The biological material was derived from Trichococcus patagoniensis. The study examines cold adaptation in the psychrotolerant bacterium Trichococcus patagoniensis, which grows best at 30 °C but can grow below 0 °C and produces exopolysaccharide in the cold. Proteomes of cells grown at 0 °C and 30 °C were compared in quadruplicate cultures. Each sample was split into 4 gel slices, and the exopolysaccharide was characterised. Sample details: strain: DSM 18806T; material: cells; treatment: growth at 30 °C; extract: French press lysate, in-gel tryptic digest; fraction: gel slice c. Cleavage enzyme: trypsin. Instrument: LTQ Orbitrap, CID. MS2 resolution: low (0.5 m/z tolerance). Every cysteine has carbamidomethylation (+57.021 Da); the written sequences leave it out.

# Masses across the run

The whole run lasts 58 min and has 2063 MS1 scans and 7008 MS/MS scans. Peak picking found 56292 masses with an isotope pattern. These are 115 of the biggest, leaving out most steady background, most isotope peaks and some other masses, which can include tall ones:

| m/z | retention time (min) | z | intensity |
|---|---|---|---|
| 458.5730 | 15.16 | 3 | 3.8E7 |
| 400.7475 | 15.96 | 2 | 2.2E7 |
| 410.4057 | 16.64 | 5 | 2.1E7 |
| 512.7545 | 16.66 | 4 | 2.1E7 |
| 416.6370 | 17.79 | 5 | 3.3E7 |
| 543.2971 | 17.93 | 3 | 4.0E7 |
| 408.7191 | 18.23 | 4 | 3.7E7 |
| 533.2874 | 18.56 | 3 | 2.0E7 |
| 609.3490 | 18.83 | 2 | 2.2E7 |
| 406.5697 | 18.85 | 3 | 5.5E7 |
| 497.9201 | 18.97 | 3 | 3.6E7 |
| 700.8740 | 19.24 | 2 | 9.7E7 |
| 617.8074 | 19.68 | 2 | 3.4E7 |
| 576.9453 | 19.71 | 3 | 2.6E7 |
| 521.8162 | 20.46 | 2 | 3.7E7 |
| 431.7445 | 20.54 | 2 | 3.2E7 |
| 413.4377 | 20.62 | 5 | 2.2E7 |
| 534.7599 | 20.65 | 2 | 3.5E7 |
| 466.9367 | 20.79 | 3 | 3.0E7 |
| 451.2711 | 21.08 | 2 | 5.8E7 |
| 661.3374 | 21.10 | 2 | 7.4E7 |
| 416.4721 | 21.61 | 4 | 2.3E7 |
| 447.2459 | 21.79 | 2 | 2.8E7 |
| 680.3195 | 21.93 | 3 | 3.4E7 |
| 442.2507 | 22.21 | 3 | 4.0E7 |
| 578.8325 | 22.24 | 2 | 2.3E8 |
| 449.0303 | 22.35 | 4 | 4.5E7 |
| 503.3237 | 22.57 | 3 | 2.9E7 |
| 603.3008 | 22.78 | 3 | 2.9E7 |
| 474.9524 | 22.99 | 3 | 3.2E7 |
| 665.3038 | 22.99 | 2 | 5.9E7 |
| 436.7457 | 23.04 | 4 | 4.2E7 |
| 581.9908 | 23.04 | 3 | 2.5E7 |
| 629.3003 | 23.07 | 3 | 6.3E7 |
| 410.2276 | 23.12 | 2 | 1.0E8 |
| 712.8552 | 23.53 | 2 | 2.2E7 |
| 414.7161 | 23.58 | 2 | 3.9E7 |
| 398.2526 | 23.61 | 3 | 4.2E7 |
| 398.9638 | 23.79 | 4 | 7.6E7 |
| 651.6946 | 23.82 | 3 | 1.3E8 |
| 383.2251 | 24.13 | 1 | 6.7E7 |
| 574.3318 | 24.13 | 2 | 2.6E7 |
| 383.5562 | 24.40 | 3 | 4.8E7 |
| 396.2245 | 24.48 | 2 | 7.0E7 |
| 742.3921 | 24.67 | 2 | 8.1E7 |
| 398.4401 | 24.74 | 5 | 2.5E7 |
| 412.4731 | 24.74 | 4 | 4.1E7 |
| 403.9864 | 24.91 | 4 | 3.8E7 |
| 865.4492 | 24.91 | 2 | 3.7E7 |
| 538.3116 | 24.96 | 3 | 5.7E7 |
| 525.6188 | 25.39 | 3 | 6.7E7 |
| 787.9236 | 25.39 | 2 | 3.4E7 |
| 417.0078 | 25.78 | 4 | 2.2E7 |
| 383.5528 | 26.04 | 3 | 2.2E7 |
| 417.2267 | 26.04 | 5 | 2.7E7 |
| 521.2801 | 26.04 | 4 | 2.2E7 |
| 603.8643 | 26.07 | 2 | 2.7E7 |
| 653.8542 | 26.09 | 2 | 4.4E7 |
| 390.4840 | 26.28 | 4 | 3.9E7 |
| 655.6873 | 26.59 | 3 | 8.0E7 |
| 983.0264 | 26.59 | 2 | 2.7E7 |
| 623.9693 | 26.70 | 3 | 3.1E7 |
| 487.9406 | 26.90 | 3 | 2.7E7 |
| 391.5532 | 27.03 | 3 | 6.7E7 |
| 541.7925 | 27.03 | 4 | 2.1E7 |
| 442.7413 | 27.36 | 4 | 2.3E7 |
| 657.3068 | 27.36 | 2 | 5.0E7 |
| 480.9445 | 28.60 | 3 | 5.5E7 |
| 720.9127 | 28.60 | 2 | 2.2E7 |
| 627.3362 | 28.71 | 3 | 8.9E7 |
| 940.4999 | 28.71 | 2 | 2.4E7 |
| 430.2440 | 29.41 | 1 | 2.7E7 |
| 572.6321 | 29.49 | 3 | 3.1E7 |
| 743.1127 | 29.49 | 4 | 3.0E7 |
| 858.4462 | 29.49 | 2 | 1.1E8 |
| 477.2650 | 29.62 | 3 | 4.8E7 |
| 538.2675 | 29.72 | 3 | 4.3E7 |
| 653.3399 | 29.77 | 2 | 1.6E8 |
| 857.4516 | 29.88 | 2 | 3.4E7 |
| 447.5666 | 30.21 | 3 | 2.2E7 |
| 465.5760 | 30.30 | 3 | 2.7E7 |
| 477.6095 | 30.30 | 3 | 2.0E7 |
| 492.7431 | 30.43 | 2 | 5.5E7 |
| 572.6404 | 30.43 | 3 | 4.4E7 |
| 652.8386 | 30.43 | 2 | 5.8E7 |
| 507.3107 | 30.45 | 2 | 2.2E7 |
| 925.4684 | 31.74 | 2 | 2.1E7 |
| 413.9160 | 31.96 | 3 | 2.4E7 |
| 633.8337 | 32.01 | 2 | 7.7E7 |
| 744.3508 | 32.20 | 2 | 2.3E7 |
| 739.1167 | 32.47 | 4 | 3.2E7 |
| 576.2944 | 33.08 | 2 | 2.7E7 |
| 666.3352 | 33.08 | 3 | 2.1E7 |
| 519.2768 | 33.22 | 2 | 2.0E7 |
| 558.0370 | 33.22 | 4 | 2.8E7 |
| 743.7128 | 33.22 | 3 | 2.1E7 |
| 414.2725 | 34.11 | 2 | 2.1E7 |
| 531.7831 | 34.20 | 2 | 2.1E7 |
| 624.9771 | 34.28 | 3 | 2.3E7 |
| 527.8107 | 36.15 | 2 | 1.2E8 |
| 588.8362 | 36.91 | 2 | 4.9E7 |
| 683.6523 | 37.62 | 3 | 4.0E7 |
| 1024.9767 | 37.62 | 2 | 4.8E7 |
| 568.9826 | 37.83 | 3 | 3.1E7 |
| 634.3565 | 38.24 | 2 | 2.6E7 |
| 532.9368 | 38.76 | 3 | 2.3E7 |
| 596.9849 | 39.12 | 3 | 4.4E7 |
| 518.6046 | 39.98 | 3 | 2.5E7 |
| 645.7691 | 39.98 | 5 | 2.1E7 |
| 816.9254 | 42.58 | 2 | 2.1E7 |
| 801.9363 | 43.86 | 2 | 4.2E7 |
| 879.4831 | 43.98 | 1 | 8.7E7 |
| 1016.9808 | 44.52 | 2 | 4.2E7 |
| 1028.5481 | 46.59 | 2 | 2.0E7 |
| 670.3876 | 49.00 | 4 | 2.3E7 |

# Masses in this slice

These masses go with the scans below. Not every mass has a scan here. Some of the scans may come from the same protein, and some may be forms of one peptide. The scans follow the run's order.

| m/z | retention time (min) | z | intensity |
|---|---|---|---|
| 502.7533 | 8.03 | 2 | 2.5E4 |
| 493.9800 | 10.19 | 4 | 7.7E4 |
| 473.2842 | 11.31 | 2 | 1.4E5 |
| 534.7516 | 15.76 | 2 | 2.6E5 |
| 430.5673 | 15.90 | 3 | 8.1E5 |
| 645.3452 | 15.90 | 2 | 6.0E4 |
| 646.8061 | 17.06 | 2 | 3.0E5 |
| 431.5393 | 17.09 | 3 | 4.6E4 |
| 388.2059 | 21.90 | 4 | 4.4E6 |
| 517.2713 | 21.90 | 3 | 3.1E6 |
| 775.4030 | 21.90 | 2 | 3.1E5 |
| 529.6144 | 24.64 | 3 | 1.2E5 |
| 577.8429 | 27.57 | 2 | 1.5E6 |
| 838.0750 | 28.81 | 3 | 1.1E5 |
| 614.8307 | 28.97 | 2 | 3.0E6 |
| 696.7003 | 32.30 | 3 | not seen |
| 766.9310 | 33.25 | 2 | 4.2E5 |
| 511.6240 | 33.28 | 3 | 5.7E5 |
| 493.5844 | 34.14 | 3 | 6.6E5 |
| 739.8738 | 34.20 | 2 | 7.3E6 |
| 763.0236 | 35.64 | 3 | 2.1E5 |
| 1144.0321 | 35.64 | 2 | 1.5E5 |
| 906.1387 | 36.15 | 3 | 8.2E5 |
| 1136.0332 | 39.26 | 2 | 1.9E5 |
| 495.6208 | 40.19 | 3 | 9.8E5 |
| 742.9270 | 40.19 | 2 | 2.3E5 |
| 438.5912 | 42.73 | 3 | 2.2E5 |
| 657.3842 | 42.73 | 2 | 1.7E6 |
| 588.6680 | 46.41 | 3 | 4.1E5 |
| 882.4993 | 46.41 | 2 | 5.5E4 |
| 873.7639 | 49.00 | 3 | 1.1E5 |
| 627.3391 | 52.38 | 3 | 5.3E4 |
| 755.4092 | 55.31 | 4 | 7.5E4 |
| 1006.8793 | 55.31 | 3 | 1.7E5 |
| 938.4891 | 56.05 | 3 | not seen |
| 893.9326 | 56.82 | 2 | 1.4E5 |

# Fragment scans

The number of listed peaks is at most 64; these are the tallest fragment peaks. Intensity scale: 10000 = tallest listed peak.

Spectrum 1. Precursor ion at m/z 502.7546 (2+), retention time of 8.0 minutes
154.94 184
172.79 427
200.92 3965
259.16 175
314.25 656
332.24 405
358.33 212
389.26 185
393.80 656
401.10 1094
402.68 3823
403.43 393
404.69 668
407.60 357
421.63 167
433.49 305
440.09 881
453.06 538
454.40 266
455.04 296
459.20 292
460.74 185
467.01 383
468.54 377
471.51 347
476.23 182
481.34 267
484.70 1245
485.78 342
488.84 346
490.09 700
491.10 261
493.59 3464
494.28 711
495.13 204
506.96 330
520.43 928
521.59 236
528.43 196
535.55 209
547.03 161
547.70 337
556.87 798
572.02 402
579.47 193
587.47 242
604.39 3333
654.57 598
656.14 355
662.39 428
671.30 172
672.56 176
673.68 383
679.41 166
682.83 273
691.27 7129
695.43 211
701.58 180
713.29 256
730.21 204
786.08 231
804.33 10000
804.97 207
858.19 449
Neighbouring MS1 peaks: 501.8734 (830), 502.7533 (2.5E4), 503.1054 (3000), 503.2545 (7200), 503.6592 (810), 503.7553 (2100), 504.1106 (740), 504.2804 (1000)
Explained peaks:
332.24 y(3) +GQK
604.39 y(6) +GNT
691.27 y(7) +S
804.33 y(8) +L
402.68 y(8)++
200.92 b(2) +AE
401.10 b(4) +LS
730.21 b(8)
858.19 b(9) +Q
440.09 b(5)-H2O
656.14 b(7)-NH3
713.29 b(8)-NH3
493.59 precursor-H2O++
Likeliest peptide: AELSGNTGQK
Chance of being right: 99%
Other contenders: n/a
From: L-lactate dehydrogenase (ldh, A0A2T5IPC0)

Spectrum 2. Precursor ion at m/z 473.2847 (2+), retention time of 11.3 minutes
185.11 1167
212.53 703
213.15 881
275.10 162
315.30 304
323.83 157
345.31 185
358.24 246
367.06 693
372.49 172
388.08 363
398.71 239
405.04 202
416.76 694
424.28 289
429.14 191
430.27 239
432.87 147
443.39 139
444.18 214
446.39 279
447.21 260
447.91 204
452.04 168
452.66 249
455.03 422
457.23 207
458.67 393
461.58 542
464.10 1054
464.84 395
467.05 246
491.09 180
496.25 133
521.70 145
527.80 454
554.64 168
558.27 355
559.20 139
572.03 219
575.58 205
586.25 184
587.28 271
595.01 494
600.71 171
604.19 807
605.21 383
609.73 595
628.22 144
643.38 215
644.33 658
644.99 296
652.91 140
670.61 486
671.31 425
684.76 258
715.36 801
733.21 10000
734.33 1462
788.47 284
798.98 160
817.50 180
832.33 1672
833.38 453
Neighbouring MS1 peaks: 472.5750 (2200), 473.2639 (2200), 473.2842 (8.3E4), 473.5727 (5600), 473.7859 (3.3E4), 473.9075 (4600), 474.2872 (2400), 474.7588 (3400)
Explained peaks:
388.08 y(3) +LKK
604.19 y(5) +ES
733.21 y(6) +E
832.33 y(7) +V
213.15 b(2) +IV
558.27 b(5) +EES
671.31 b(6) +L
457.23 y(4)-H2O
587.28 y(5)-NH3
715.36 y(6)-H2O
185.11 a(2)
464.10 precursor-H2O++
559.20 b(5) iso1
605.21 y(5) iso1
734.33 y(6) iso1
833.38 y(7) iso1
Likeliest peptide: IVEESLKK
Chance of being right: 99%
Other contenders: n/a
From: Phosphate ABC transporter ATP-binding protein (PhoT family) (C8U37_106144, A0A2T5IMF9)

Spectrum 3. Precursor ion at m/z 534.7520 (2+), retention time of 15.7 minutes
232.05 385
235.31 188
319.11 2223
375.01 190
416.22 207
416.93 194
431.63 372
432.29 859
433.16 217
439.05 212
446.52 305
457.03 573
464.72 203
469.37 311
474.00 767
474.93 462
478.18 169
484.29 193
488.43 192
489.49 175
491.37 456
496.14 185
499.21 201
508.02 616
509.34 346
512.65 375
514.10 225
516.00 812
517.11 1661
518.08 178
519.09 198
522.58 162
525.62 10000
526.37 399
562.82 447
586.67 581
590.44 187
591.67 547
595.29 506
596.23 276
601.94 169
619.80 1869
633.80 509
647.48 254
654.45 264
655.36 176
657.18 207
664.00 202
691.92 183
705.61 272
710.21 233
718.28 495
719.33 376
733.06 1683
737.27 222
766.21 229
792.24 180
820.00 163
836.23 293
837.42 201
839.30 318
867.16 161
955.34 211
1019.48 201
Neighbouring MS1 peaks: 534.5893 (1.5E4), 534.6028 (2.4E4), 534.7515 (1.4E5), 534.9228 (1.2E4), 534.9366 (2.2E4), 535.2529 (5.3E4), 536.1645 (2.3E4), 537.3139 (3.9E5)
Explained peaks:
232.05 y(2) +GR
319.11 y(3) +S
432.29 y(4) +I
595.29 y(5) +Y
710.21 y(6) +D
839.30 y(7) +E
457.03 b(4)-NH3
525.62 precursor-H2O++
433.16 y(4) iso1
Likeliest peptide: QTEDYISGR
Chance of being right: 99%
Other contenders: n/a
From: Phosphate ABC transporter ATP-binding protein (PhoT family) (C8U37_106144, A0A2T5IMF9)

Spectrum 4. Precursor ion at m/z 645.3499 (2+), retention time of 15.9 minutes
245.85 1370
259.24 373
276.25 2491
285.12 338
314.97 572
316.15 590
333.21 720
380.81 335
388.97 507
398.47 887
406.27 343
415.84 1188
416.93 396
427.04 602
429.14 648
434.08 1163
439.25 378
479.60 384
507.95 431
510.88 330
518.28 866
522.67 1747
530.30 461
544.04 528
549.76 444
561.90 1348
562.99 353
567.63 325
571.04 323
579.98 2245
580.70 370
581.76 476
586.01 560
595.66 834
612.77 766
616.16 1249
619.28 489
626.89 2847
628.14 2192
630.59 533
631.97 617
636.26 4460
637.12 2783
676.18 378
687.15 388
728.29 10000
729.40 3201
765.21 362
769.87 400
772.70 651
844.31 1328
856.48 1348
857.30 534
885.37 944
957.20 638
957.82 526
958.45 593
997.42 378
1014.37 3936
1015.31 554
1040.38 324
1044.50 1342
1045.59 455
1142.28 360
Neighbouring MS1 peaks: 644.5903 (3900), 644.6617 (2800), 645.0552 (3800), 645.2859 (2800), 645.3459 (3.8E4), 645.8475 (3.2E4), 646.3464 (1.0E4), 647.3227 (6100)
Explained peaks:
276.25 y(2) +TR
518.28 y(4) +IE
728.29 y(6) +PI
856.48 y(7) +K
1044.50 y(9) +ST
522.67 y(9)++
579.98 y(10)++ +N
245.85 b(2) +MN
333.21 b(3) +S
434.08 b(4) +T
885.37 b(8)
1014.37 b(9) +E
314.97 b(3)-H2O
544.04 b(5)-H2O
997.42 b(9)-NH3
636.26 precursor-H2O++
729.40 y(6) iso1
857.30 y(7) iso1
1015.31 b(9) iso1
1045.59 y(9) iso1
Likeliest peptide: MNSTKPIIETR
Chance of being right: 99%
Other contenders: n/a
From: Phosphate ABC transporter ATP-binding protein (PhoT family) (C8U37_106144, A0A2T5IMF9)

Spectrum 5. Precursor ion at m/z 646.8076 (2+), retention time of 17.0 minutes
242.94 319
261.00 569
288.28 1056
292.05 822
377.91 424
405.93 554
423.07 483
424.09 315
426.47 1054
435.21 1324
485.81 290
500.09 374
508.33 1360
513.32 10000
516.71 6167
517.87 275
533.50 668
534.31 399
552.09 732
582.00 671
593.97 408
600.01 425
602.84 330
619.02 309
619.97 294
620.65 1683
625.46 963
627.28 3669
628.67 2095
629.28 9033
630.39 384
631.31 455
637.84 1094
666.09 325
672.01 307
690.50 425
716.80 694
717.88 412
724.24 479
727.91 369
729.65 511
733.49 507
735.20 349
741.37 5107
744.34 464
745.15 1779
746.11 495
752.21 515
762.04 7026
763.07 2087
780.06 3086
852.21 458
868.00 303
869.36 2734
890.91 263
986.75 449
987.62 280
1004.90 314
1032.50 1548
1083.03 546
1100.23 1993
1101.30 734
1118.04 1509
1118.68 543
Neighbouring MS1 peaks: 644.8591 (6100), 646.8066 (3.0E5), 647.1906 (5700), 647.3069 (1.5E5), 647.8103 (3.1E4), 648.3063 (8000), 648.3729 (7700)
Explained peaks:
288.28 y(2) +LR
513.32 y(4) +PQ
627.28 y(5) +N
741.37 y(6) +N
869.36 y(7) +Q
435.21 y(7)++
1032.50 y(8) +Y
516.71 y(8)++
261.00 b(2) +EM
424.09 b(3) +Y
552.09 b(4) +Q
666.09 b(5) +N
780.06 b(6) +N
724.24 y(6)-NH3
242.94 b(2)-H2O
752.21 a(6)
637.84 precursor-H2O++
Likeliest peptide: EMYQNNPQLR
Chance of being right: 99%
Other contenders: n/a
From: 3'-5' exoribonuclease (C8U37_10135, A0A2T5IQV4)

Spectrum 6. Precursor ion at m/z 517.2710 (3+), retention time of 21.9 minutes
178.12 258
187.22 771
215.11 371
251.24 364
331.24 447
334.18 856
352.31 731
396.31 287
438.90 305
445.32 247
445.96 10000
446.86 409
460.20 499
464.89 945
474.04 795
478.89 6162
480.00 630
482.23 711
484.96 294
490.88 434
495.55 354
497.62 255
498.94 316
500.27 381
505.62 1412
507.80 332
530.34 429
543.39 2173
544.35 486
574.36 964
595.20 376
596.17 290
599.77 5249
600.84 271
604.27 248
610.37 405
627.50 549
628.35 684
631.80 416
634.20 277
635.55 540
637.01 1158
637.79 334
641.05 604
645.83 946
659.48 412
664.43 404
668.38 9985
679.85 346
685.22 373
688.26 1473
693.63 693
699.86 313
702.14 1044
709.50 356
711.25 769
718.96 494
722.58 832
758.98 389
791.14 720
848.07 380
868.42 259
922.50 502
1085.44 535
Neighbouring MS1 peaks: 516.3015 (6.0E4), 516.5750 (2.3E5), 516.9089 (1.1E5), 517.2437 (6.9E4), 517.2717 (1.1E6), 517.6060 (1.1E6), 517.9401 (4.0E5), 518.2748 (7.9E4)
Explained peaks:
331.24 y(3) +ALK
460.20 y(4) +E
574.36 y(5) +N
922.50 y(8) +YGK
1085.44 y(9) +Y
543.39 y(9)++
599.77 y(10)++ +L
668.38 y(11)++ +H
445.96 y(11)+++
478.89 y(12)+++ +V
215.11 b(2) +DV
464.89 b(4) +HL
628.35 b(5) +Y
791.14 b(6) +Y
396.31 b(6)++
645.83 b(11)++
334.18 b(3)-H2O
637.01 b(11)-H2O++
702.14 y(6) or b(12)++
Likeliest peptide: DVHLYYGKNEALK
Chance of being right: 99%
Other contenders: n/a
From: Phosphate ABC transporter ATP-binding protein (PhoT family) (C8U37_106144, A0A2T5IMF9)

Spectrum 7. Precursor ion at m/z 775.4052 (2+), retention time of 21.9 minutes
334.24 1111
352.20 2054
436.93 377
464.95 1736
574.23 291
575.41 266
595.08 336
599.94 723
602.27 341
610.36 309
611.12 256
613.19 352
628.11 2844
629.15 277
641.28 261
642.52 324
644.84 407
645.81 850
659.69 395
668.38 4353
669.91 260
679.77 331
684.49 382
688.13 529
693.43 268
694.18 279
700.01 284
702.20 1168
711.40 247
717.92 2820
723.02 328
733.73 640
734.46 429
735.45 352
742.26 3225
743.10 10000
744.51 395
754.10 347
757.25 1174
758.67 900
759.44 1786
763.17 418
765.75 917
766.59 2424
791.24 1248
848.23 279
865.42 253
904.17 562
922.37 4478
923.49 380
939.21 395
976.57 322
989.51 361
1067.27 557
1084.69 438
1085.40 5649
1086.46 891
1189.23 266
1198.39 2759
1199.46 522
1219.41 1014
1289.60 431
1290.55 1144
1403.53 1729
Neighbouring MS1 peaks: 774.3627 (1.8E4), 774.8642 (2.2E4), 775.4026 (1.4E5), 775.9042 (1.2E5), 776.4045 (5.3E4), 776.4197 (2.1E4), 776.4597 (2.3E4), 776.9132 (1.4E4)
The same neutral mass as scan 6, at another charge and at about the same time. Shared peaks include that scan's b(4), b(5), b(6), b(11)++, y(5), y(8), y(9) and y(11)++.
Explained peaks:
574.23 y(5)
702.20 y(6) +K
759.44 y(7) +G
922.37 y(8) +Y
1085.40 y(9) +Y
1198.39 y(10) +L
668.38 y(11)++ +H
717.92 y(12)++ +V
352.20 b(3) +DVH
464.95 b(4) +L
628.11 b(5) +Y
791.24 b(6) +Y
848.23 b(7) +G
1219.41 b(10) +KNE
1290.55 b(11) +A
645.81 b(11)++
1403.53 b(12) +L
742.26 y(7)-NH3
1067.27 y(9)-H2O
334.24 b(3)-H2O
763.17 a(6)
766.59 precursor-H2O++
629.15 b(5) iso1
923.49 y(8) iso1
1086.46 y(9) iso1
1199.46 y(10) iso1
Likeliest peptide: DVHLYYGKNEALK
Chance of being right: 99%
Other contenders: n/a
From: Phosphate ABC transporter ATP-binding protein (PhoT family) (C8U37_106144, A0A2T5IMF9)

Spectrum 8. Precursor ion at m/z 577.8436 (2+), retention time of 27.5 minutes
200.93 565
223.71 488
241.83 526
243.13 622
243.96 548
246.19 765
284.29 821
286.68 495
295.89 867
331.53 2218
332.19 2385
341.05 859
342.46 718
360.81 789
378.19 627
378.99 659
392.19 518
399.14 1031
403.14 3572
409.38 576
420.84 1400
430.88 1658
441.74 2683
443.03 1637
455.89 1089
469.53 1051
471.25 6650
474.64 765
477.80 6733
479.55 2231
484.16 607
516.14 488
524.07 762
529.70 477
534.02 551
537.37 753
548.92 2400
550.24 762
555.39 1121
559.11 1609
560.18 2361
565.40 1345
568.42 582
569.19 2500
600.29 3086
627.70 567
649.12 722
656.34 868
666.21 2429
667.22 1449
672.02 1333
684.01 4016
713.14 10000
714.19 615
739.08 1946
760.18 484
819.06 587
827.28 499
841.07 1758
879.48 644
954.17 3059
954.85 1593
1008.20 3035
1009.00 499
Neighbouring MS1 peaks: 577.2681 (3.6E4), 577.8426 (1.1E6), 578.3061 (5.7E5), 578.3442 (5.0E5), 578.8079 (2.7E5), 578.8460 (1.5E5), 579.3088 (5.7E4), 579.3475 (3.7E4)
Explained peaks:
471.25 y(4)
600.29 y(5) +E
713.14 y(6) +L
841.07 y(7) +Q
954.17 y(8) +L
477.80 y(8)++
200.93 b(2) +VT
684.01 b(6)
1008.20 b(9) +PQV
295.89 b(3)-H2O
666.21 b(6)-H2O
714.19 y(6) iso1
1009.00 b(9) iso1
Likeliest peptide: VTLQLEPQVK
Chance of being right: 99%
Other contenders: n/a
From: Uncharacterized protein (C8U37_107109, A0A2T5ILQ3)

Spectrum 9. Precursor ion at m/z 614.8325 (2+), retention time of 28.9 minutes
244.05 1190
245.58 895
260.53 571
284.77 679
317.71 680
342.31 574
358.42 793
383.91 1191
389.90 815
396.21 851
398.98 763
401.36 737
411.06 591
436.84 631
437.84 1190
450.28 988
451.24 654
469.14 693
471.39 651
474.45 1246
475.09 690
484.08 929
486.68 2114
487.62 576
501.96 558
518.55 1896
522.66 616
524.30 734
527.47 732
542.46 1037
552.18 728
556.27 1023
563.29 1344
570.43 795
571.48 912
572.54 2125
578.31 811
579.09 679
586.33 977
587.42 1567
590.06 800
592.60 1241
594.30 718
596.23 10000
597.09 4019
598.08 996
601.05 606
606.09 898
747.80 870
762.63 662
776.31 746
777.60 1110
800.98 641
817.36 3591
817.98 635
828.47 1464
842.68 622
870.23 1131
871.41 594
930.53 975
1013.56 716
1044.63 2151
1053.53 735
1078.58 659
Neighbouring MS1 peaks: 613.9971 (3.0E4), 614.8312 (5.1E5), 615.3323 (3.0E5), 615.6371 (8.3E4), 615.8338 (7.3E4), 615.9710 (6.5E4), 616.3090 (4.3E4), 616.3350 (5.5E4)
Explained peaks:
401.36 y(3) +LIR
587.42 y(5) +GE
817.36 y(7) +DD
930.53 y(8) +I
1044.63 y(9) +N
527.47 b(5)
828.47 b(8) +DGE
570.43 y(5)-NH3
606.09 precursor-H2O++
Likeliest peptide: LANIDDGELIR
Chance of being right: 99%
Other contenders: n/a
From: Uncharacterized protein (C8U37_107109, A0A2T5ILQ3)

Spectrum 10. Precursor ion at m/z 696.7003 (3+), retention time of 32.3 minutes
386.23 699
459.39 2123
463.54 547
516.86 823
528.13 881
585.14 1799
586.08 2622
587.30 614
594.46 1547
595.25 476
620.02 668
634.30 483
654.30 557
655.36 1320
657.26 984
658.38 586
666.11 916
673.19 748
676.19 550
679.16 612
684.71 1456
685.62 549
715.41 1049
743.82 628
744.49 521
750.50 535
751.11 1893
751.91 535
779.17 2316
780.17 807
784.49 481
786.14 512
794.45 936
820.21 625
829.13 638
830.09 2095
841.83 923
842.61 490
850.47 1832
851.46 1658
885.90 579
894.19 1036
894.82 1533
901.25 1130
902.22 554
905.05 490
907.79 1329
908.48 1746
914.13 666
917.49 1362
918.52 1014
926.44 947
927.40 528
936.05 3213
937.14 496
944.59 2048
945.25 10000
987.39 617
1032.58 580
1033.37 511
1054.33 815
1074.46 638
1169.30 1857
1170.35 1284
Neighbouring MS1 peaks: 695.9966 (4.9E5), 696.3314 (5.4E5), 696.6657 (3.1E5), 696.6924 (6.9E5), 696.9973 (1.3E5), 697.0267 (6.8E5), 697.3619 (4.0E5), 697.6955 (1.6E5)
Explained peaks:
666.11 y(6)
779.17 y(7) +L
850.47 y(8) +A
987.39 y(9) +H
1074.46 y(10) +S
594.46 y(11)++ +L
743.82 y(14)++ +AID
830.09 y(16)++ +GD
894.82 y(17)++ +E
945.25 y(18)++ +T
673.19 b(7)
786.14 b(8) +I
901.25 b(9) +D
655.36 b(13)++
936.05 y(18)-H2O++
585.14 b(6)-NH3 or y(11)-H2O++
780.17 y(7) iso1
902.22 b(9) iso1
Likeliest peptide: AKTEGDAIDLSHALAYTSPK
Chance of being right: 90%
Other contenders: n/a
From: L-lactate dehydrogenase (ldh, A0A2T5IPC0)

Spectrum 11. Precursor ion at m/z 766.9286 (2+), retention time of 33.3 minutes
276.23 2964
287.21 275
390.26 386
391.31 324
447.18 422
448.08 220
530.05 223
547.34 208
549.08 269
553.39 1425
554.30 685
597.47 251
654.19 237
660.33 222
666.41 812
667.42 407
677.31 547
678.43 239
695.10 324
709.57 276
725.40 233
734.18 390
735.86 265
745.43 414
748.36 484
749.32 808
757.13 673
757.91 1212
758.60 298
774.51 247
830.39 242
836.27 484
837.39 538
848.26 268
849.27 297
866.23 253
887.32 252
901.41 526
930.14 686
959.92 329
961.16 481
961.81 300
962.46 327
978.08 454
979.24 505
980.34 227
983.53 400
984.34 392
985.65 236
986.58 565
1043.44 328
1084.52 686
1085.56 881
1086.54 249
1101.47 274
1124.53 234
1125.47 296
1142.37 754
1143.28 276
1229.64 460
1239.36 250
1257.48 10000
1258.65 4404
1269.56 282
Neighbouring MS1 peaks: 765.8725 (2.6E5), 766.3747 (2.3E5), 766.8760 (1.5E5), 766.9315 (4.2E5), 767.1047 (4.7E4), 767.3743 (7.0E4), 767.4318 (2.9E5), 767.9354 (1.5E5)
Explained peaks:
547.34 y(5)
830.39 y(8) +ALV
901.41 y(9) +A
1101.47 y(11) +SI
774.51 b(7)
887.32 b(8) +L
986.58 b(9) +V
1043.44 b(10) +G
1257.48 b(12) +VD
1084.52 y(11)-NH3
287.21 b(2)-NH3
1124.53 b(11)-H2O
276.23 y(2) or a(2)
757.91 precursor-H2O++
1258.65 b(12) iso1
Likeliest peptide: FRQSIAALVGVDTR
Chance of being right: 99%
Other contenders: n/a
From: L-lactate dehydrogenase (ldh, A0A2T5IPC0)

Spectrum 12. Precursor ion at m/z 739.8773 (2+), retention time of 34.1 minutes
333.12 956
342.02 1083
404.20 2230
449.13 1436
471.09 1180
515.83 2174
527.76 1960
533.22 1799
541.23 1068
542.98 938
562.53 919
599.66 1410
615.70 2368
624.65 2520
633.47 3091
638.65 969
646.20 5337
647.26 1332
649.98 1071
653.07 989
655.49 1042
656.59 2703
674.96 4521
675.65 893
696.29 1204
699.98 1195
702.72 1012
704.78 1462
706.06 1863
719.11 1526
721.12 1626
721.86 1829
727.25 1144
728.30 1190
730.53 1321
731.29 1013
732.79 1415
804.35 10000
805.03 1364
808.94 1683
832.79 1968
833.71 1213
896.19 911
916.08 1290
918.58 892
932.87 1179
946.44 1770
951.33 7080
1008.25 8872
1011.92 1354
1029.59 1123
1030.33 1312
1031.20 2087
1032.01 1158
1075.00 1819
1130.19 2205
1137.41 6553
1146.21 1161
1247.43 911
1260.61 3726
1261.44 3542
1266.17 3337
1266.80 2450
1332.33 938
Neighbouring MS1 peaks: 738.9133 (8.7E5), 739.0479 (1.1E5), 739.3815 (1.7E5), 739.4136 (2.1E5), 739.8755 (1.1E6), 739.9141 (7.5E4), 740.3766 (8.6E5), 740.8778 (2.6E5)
Explained peaks:
333.12 y(3) +DAK
404.20 y(4) +A
533.22 y(5) +E
646.20 y(6) +L
804.35 y(8) +AS
951.33 y(9) +F
1008.25 y(10) +G
1137.41 y(11) +E
1266.17 y(12) +E
633.47 y(12)++
342.02 b(3) +VLE
471.09 b(4) +E
674.96 b(6) +GF
946.44 b(9) +ASL
1332.33 b(13)
728.30 b(7)-H2O
Likeliest peptide: VLEEGFASLEADAK
Chance of being right: 99%
Other contenders: n/a
From: L-lactate dehydrogenase (ldh, A0A2T5IPC0)

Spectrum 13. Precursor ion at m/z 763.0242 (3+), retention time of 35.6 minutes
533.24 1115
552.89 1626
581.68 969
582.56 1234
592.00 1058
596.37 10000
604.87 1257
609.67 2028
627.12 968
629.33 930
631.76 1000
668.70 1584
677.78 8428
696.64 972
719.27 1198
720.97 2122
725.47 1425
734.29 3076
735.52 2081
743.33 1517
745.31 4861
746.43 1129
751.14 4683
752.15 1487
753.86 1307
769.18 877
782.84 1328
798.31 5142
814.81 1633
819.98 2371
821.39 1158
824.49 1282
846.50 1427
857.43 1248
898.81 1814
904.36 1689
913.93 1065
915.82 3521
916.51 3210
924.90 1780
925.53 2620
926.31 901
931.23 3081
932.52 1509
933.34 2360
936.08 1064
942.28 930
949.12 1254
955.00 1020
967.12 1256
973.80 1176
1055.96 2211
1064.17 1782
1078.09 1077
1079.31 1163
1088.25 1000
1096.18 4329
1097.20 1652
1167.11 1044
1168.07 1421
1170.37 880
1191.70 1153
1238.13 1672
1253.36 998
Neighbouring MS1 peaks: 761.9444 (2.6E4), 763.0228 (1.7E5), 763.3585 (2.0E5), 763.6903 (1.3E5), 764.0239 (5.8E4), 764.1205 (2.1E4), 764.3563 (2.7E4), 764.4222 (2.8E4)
Explained peaks:
596.37 y(10)++
677.78 y(11)++ +Y
734.29 y(12)++ +I
819.98 b(7)
933.34 b(8) +I
1096.18 b(9) +Y
592.00 b(10)++ +S
1097.20 b(9) iso1
Likeliest peptide: ISFNDQDIYSPQM(ox)DTVELR
Chance of being right: 60%
Other contenders: n/a
From: Phosphate ABC transporter ATP-binding protein (PhoT family) (C8U37_106144, A0A2T5IMF9), if the peptide is right

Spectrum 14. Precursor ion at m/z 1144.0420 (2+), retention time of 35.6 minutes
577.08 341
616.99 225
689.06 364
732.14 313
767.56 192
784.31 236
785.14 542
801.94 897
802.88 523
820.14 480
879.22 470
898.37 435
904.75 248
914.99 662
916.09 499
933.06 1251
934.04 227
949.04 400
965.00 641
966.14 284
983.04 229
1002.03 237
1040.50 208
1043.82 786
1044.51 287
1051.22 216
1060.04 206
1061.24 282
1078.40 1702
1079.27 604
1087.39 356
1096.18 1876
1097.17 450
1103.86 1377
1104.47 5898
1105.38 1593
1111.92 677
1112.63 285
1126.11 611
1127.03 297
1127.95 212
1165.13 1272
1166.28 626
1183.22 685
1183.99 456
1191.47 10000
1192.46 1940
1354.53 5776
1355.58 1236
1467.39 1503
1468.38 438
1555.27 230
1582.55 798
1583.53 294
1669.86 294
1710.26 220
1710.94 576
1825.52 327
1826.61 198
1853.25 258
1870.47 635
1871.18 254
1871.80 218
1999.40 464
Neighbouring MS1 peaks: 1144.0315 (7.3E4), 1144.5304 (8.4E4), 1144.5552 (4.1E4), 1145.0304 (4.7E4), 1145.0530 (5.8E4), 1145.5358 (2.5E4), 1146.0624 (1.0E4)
Explained peaks:
616.99 y(5)
732.14 y(6) +D
879.22 y(7) +M(ox)
1104.47 y(9) +PQ
1191.47 y(10) +S
1354.53 y(11) +Y
1467.39 y(12) +I
1582.55 y(13) +D
1825.52 y(15) +DQ
1043.82 y(17)++ +FN
577.08 b(5)
820.14 b(7) +QD
933.06 b(8) +I
1096.18 b(9) +Y
1183.22 b(10) +S
1555.27 b(13) +PQM(ox)
1870.47 b(16) +DTV
801.94 b(7)-H2O
1165.13 b(10)-H2O
1078.40 b(9)-H2O or y(18)-H2O++
802.88 b(7)-H2O iso1
934.04 b(8) iso1
1097.17 b(9) iso1
1105.38 y(9) iso1
1192.46 y(10) iso1
1355.58 y(11) iso1
1468.38 y(12) iso1
1583.53 y(13) iso1
1826.61 y(15) iso1
Likeliest peptide: ISFNDQDIYSPQM(ox)DTVELR
Chance of being right: 99%
Other contenders: n/a
From: Phosphate ABC transporter ATP-binding protein (PhoT family) (C8U37_106144, A0A2T5IMF9)

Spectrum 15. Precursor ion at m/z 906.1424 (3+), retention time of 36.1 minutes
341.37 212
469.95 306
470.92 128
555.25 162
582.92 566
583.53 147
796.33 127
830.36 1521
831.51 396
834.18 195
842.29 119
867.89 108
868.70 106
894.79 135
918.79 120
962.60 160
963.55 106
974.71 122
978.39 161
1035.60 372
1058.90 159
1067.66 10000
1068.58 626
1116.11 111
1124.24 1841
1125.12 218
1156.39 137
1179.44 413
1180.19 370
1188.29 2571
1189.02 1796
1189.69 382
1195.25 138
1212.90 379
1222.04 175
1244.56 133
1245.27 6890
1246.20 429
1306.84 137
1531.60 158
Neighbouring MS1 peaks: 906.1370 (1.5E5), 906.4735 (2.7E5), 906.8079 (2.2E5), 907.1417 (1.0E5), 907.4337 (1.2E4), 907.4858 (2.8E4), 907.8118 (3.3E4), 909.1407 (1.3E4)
Explained peaks:
1067.66 y(19)++
1124.24 y(20)++ +I
1188.29 y(21)++ +E
1245.27 y(22)++ +I
830.36 y(22)+++
469.95 b(4)
582.92 b(5) +I
1179.44 y(21)-H2O++
470.92 b(4) iso1
Likeliest peptide: NIIEIPLSDAEQEKM(ox)DLSANTLKK
Chance of being right: 90%
Other contenders: n/a
From: L-lactate dehydrogenase (ldh, A0A2T5IPC0)

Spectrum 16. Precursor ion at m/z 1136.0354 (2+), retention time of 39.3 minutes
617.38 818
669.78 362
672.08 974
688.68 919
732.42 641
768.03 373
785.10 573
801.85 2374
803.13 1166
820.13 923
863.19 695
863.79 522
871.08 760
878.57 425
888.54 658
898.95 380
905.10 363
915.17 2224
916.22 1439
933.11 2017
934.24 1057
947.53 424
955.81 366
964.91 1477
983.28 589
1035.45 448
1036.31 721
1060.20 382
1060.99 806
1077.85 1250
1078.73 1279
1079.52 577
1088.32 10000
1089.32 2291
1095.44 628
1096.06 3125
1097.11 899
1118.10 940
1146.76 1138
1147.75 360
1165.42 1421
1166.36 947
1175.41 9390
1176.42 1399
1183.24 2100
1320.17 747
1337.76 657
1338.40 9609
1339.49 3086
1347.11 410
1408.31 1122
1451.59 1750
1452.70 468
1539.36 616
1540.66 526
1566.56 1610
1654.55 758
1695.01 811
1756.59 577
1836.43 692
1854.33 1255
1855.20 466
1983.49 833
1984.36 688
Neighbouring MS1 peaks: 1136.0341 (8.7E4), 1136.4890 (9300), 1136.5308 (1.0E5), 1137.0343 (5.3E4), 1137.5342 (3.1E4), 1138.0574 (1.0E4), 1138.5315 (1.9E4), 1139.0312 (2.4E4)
Compared with scan 14, this peptide measures about 16.01 Da lighter. Shared peaks include scan 14's b(7), b(8), b(9), b(10) and y(5). Shifted by that mass: scan 14's b(13) to 1539.36, b(16) to 1854.33, y(7) to 863.19, y(9) to 1088.32, y(10) to 1175.41.
Explained peaks:
617.38 y(5)
863.19 y(7) +MD
1088.32 y(9) +PQ
1175.41 y(10) +S
1338.40 y(11) +Y
669.78 y(11)++
1451.59 y(12) +I
1566.56 y(13) +D
820.13 b(7)
933.11 b(8) +I
1096.06 b(9) +Y
1183.24 b(10) +S
1408.31 b(12) +PQ
1539.36 b(13) +M
1654.55 b(14) +D
1854.33 b(16) +TV
1983.49 b(17) +E
803.13 b(7)-NH3
915.17 b(8)-H2O
1165.42 b(10)-H2O
1836.43 b(16)-H2O
934.24 b(8) iso1
1089.32 y(9) iso1
1097.11 b(9) iso1
1176.42 y(10) iso1
1339.49 y(11) iso1
1452.70 y(12) iso1
1855.20 b(16) iso1
1984.36 b(17) iso1
Likeliest peptide: ISFNDQDIYSPQMDTVELR
Chance of being right: 99%
Other contenders: n/a
From: Phosphate ABC transporter ATP-binding protein (PhoT family) (C8U37_106144, A0A2T5IMF9)

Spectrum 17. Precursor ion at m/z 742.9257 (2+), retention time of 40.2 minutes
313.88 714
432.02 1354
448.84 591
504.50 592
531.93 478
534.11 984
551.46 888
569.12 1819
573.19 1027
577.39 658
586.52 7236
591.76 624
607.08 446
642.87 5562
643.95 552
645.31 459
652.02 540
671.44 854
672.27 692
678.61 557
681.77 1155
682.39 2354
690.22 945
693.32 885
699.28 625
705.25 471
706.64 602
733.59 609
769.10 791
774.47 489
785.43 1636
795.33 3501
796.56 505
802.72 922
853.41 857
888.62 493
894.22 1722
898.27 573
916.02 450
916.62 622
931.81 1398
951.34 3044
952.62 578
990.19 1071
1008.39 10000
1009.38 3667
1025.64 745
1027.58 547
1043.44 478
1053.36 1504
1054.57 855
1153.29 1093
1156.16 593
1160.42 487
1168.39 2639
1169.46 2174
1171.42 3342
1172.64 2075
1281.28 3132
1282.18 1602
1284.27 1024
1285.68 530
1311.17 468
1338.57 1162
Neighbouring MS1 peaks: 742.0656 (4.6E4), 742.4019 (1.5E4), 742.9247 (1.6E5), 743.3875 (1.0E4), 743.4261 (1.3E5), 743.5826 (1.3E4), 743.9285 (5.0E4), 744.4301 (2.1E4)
Explained peaks:
432.02 y(4)
569.12 y(5) +H
795.33 y(7) +IL
894.22 y(8) +V
951.34 y(9) +G
1008.39 y(10) +G
504.50 y(10)++
1171.42 y(11) +Y
586.52 y(11)++
642.87 y(12)++ +L
699.28 y(13)++ +L
313.88 b(3) +SLL
534.11 b(5) +YG
690.22 b(7) +GV
1053.36 b(10) +ILH
1168.39 b(11) +D
1338.57 b(13) +IG
573.19 b(6)-H2O
898.27 b(9)-H2O
1009.38 y(10) iso1
1169.46 b(11) iso1
Likeliest peptide: SLLYGGVILHDIGK
Chance of being right: 99%
Other contenders: n/a
From: 3'-5' exoribonuclease (C8U37_10135, A0A2T5IQV4)

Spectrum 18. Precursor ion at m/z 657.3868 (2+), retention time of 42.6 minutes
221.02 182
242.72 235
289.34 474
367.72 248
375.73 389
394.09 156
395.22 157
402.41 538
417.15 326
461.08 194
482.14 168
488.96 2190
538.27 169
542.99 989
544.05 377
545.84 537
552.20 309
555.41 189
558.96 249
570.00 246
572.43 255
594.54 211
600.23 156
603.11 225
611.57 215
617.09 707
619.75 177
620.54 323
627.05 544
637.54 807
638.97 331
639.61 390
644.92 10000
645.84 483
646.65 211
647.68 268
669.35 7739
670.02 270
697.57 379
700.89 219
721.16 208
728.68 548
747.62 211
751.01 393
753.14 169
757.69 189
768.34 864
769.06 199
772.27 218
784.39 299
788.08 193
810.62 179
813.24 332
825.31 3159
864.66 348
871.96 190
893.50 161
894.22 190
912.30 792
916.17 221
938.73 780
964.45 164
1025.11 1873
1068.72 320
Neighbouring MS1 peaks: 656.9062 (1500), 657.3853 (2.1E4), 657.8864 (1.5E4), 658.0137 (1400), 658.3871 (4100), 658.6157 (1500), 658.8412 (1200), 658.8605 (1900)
Explained peaks:
669.35 y(6)
768.34 y(7) +V
825.31 y(8) +G
542.99 y(10)++ +FI
488.96 b(4)
644.92 b(6) +GV
813.24 b(8) +PA
912.30 b(9) +V
1025.11 b(10) +I
627.05 b(6)-H2O
645.84 b(6) iso1
Likeliest peptide: DIFIGVPAVINR
Chance of being right: 99%
Other contenders: n/a
From: L-lactate dehydrogenase (ldh, A0A2T5IPC0)

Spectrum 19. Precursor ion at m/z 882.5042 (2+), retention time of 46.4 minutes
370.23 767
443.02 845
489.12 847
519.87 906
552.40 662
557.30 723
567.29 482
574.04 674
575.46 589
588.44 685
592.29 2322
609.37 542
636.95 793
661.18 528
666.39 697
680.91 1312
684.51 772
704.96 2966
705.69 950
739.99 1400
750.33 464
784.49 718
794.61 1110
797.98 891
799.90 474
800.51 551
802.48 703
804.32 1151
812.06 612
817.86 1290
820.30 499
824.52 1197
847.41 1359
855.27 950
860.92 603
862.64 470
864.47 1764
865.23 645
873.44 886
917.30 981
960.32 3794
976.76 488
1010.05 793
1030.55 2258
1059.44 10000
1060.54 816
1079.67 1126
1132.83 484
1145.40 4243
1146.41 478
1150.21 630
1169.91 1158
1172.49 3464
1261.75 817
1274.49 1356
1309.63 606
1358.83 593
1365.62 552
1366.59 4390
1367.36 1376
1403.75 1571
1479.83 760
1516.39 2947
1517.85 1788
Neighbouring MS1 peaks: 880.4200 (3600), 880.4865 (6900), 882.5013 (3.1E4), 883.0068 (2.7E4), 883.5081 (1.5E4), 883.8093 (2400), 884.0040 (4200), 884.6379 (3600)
Explained peaks:
847.41 y(7)
960.32 y(8) +L
1059.44 y(9) +V
1172.49 y(10) +I
1309.63 y(11) +H
1366.59 y(12) +G
1479.83 y(13) +I
592.29 b(6)
804.32 b(8) +IV
917.30 b(9) +L
1030.55 b(10) +I
1145.40 b(11) +D
1274.49 b(12) +E
1403.75 b(13) +E
574.04 b(6)-H2O
370.23 a(4)
873.44 precursor-H2O++
1060.54 y(9) iso1
1146.41 b(11) iso1
Likeliest peptide: GNLIGHIVLIDEEITK
Chance of being right: 99%
Other contenders: n/a
From: 3'-5' exoribonuclease (C8U37_10135, A0A2T5IQV4)

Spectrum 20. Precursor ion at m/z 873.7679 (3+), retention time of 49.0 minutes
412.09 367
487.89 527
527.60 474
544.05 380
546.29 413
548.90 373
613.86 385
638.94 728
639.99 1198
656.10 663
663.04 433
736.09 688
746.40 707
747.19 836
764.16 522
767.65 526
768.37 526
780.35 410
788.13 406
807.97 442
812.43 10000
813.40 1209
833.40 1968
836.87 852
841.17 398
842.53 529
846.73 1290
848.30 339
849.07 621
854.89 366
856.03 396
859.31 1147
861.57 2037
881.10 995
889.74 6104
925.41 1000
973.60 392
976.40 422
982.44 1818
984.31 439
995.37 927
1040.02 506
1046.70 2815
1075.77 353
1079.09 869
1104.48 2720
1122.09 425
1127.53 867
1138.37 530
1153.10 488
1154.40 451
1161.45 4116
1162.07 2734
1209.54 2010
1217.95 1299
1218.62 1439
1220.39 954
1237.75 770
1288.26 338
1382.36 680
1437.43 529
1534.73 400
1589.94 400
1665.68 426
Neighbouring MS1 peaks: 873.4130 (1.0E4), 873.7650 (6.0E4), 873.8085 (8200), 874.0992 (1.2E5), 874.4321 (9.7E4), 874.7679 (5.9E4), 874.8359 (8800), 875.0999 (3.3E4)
Explained peaks:
747.19 y(6)
1138.37 y(9) +YLD
663.04 y(11)++ +SV
1534.73 y(13) +PL
1665.68 y(14) +M
833.40 y(14)++
889.74 y(15)++ +I
925.41 y(16)++ +A
982.44 y(17)++ +N
1046.70 y(18)++ +E
1104.48 y(19)++ +D
1161.45 y(20)++ +N
1217.95 y(21)++ +L
812.43 y(21)+++
412.09 b(4)
881.10 y(15)-H2O++
973.60 y(17)-H2O++
1209.54 y(21)-NH3++ or y(21)-H2O++
Likeliest peptide: AILNDENAIMPLSVYLDGEYNHK
Chance of being right: 99%
Other contenders: n/a
From: L-lactate dehydrogenase (ldh, A0A2T5IPC0)

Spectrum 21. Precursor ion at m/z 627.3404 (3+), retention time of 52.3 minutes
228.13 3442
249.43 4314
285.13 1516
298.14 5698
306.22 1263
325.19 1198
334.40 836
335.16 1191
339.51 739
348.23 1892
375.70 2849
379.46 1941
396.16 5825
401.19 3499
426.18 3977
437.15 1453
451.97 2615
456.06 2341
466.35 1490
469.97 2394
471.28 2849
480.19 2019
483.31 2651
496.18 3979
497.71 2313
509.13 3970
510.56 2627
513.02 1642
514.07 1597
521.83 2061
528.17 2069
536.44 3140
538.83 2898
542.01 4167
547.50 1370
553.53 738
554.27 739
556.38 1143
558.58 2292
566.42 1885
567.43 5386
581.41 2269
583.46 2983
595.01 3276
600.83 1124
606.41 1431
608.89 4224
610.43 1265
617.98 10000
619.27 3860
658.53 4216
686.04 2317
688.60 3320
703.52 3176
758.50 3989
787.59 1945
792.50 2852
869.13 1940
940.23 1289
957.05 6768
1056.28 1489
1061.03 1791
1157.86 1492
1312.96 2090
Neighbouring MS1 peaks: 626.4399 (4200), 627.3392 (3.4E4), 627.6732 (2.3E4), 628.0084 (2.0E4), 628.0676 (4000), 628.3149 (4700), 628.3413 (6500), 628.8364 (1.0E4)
Explained peaks: none
Likeliest peptide: no reliable match

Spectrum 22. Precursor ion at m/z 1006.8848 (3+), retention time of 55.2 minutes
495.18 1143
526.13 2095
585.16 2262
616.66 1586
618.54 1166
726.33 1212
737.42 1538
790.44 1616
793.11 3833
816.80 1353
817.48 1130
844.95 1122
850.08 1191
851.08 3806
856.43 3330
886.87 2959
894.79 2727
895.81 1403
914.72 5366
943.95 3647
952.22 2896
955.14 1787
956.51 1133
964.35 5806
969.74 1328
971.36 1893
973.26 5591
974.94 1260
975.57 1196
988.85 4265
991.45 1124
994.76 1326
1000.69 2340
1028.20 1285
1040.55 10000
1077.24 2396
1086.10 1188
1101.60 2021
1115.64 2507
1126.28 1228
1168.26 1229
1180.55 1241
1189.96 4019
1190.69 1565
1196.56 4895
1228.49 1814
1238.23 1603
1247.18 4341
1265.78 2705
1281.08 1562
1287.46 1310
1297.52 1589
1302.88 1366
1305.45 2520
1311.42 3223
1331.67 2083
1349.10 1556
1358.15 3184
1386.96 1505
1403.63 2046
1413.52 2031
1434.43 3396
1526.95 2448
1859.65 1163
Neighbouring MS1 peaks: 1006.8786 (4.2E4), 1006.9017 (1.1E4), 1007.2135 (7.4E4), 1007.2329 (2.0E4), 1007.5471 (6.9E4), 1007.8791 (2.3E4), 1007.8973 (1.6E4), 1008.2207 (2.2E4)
Explained peaks:
793.11 y(15)++
914.72 y(17)++ +DE
971.36 y(18)++ +L
1028.20 y(19)++ +L
1247.18 y(23)++
1311.42 y(24)++ +E
1403.63 y(26)++ +AI
526.13 b(5)
851.08 b(8) +PEV
964.35 b(9) +I
1077.24 b(10) +L
1305.45 b(12) +LD
1434.43 b(13) +E
816.80 b(15)++ +PT
952.22 b(18)++ +SAL
1358.15 b(26)++
1287.46 b(12)-H2O
886.87 b(17)-H2O++
1349.10 b(26)-H2O++
1413.52 b(27)-H2O++
1228.49 y(11) or b(24)-H2O++
Likeliest peptide: VLAIEPEVILLDEPTSALDPISSAQIER
Chance of being right: 99%
Other contenders: n/a
From: Phosphate ABC transporter ATP-binding protein (PhoT family) (C8U37_106144, A0A2T5IMF9)

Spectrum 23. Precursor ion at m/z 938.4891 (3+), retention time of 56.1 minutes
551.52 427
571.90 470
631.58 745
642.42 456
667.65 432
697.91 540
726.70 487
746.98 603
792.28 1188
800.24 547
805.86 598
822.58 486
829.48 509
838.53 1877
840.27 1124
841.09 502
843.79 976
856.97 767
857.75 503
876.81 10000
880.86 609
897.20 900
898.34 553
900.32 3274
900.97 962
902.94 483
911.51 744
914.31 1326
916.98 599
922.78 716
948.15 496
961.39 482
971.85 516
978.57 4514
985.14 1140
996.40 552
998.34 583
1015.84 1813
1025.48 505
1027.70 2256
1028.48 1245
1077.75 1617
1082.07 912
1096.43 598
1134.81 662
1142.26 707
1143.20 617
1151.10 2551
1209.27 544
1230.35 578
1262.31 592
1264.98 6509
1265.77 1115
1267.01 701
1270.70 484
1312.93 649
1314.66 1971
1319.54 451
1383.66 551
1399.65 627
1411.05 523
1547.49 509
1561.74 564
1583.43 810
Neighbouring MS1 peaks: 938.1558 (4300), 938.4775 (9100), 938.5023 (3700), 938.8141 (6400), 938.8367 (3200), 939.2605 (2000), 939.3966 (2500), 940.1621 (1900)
Explained peaks:
1583.43 y(14)
792.28 y(14)++
900.32 y(16)++ +SE
978.57 y(18)++ +GV
1027.70 y(19)++ +V
1077.75 y(20)++ +V
1264.98 y(23)++ +NNM(ox)
843.79 y(23)+++
1314.66 y(24)++ +V
876.81 y(24)+++
1025.48 b(19)++
1082.07 b(20)++ +L
1209.27 b(23)++ +VGV
1319.54 b(25)++ +GY
1230.35 y(11)-H2O
840.27 b(8)-NH3
897.20 b(9)-NH3
985.14 a(10)
914.31 b(9) or y(25)+++
1151.10 y(21)++ or b(22)-H2O++
841.09 b(8)-NH3 iso1
898.34 b(9)-NH3 iso1
Likeliest peptide: ALVNNM(ox)VVGVSEGFMKELDLVGVGYR picked at isotope +1
Chance of being right: 99%
Other contenders: n/a
From: Large ribosomal subunit protein uL6 (rplF, A0A2T5IP81)

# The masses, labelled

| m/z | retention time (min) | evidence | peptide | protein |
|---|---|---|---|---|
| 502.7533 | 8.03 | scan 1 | AELSGNTGQK | ldh |
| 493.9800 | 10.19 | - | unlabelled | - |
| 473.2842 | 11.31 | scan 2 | IVEESLKK | Phosphate ABC transporter ATP-binding protein (PhoT family) (A0A2T5IMF9) |
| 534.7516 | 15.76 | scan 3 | QTEDYISGR | Phosphate ABC transporter ATP-binding protein (PhoT family) (A0A2T5IMF9) |
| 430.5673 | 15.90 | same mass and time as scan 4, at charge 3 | MNSTKPIIETR | Phosphate ABC transporter ATP-binding protein (PhoT family) (A0A2T5IMF9) |
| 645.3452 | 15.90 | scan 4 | MNSTKPIIETR | Phosphate ABC transporter ATP-binding protein (PhoT family) (A0A2T5IMF9) |
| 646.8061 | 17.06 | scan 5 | EMYQNNPQLR | 3'-5' exoribonuclease (A0A2T5IQV4) |
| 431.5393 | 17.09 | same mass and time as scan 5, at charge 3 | EMYQNNPQLR | 3'-5' exoribonuclease (A0A2T5IQV4) |
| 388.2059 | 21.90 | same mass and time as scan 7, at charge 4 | DVHLYYGKNEALK | Phosphate ABC transporter ATP-binding protein (PhoT family) (A0A2T5IMF9) |
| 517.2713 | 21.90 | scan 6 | DVHLYYGKNEALK | Phosphate ABC transporter ATP-binding protein (PhoT family) (A0A2T5IMF9) |
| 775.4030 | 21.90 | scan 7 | DVHLYYGKNEALK | Phosphate ABC transporter ATP-binding protein (PhoT family) (A0A2T5IMF9) |
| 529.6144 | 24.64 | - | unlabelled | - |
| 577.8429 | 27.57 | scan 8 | VTLQLEPQVK | Uncharacterized protein (A0A2T5ILQ3) |
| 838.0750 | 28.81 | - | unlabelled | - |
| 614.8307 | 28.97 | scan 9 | LANIDDGELIR | Uncharacterized protein (A0A2T5ILQ3) |
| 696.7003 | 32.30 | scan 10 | AKTEGDAIDLSHALAYTSPK | ldh |
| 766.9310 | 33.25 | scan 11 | FRQSIAALVGVDTR | ldh |
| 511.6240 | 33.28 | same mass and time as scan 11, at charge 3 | FRQSIAALVGVDTR | ldh |
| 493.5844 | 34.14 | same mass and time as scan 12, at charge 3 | VLEEGFASLEADAK | ldh |
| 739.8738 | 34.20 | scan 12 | VLEEGFASLEADAK | ldh |
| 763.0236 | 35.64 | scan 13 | ISFNDQDIYSPQM(ox)DTVELR (uncertain) | Phosphate ABC transporter ATP-binding protein (PhoT family) (A0A2T5IMF9), if the peptide is right |
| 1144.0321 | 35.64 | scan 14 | ISFNDQDIYSPQM(ox)DTVELR | Phosphate ABC transporter ATP-binding protein (PhoT family) (A0A2T5IMF9) |
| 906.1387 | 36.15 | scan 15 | NIIEIPLSDAEQEKM(ox)DLSANTLKK | ldh |
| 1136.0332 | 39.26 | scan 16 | ISFNDQDIYSPQMDTVELR | Phosphate ABC transporter ATP-binding protein (PhoT family) (A0A2T5IMF9) |
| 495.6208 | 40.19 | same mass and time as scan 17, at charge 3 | SLLYGGVILHDIGK | 3'-5' exoribonuclease (A0A2T5IQV4) |
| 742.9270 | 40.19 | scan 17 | SLLYGGVILHDIGK | 3'-5' exoribonuclease (A0A2T5IQV4) |
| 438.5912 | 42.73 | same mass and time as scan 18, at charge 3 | DIFIGVPAVINR | ldh |
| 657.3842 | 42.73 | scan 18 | DIFIGVPAVINR | ldh |
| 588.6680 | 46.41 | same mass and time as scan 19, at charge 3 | GNLIGHIVLIDEEITK | 3'-5' exoribonuclease (A0A2T5IQV4) |
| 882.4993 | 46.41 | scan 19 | GNLIGHIVLIDEEITK | 3'-5' exoribonuclease (A0A2T5IQV4) |
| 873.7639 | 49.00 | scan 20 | AILNDENAIMPLSVYLDGEYNHK | ldh |
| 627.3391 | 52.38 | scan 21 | unlabelled | - |
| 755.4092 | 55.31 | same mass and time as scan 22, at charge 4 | VLAIEPEVILLDEPTSALDPISSAQIER | Phosphate ABC transporter ATP-binding protein (PhoT family) (A0A2T5IMF9) |
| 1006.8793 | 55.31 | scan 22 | VLAIEPEVILLDEPTSALDPISSAQIER | Phosphate ABC transporter ATP-binding protein (PhoT family) (A0A2T5IMF9) |
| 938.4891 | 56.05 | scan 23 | ALVNNM(ox)VVGVSEGFMKELDLVGVGYR picked at isotope +1 | rplF |
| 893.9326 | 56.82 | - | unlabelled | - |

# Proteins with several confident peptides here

- Scans 1, 10, 11, 12, 15, 18 and 20: 7 peptides of L-lactate dehydrogenase (ldh, A0A2T5IPC0). These scans cover residues 2-11, 45-64, 158-171, 249-283 and 288-325 of its 325 residues.
- Scans 2, 3, 4, 6, 7, 14, 16 and 22: 6 peptides of Phosphate ABC transporter ATP-binding protein (PhoT family) (C8U37_106144, A0A2T5IMF9). These scans cover residues 1-24, 69-87, 126-133, 164-191 and 244-252 of its 254 residues. Scan 13 may belong here too.
- Scans 5, 17 and 19: 3 peptides of 3'-5' exoribonuclease (C8U37_10135, A0A2T5IQV4). These scans cover residues 74-83, 184-197 and 213-228 of its 322 residues.
- Scans 8 and 9: 2 peptides of Uncharacterized protein (C8U37_107109, A0A2T5ILQ3). These scans cover residues 70-80 and 199-208 of its 276 residues.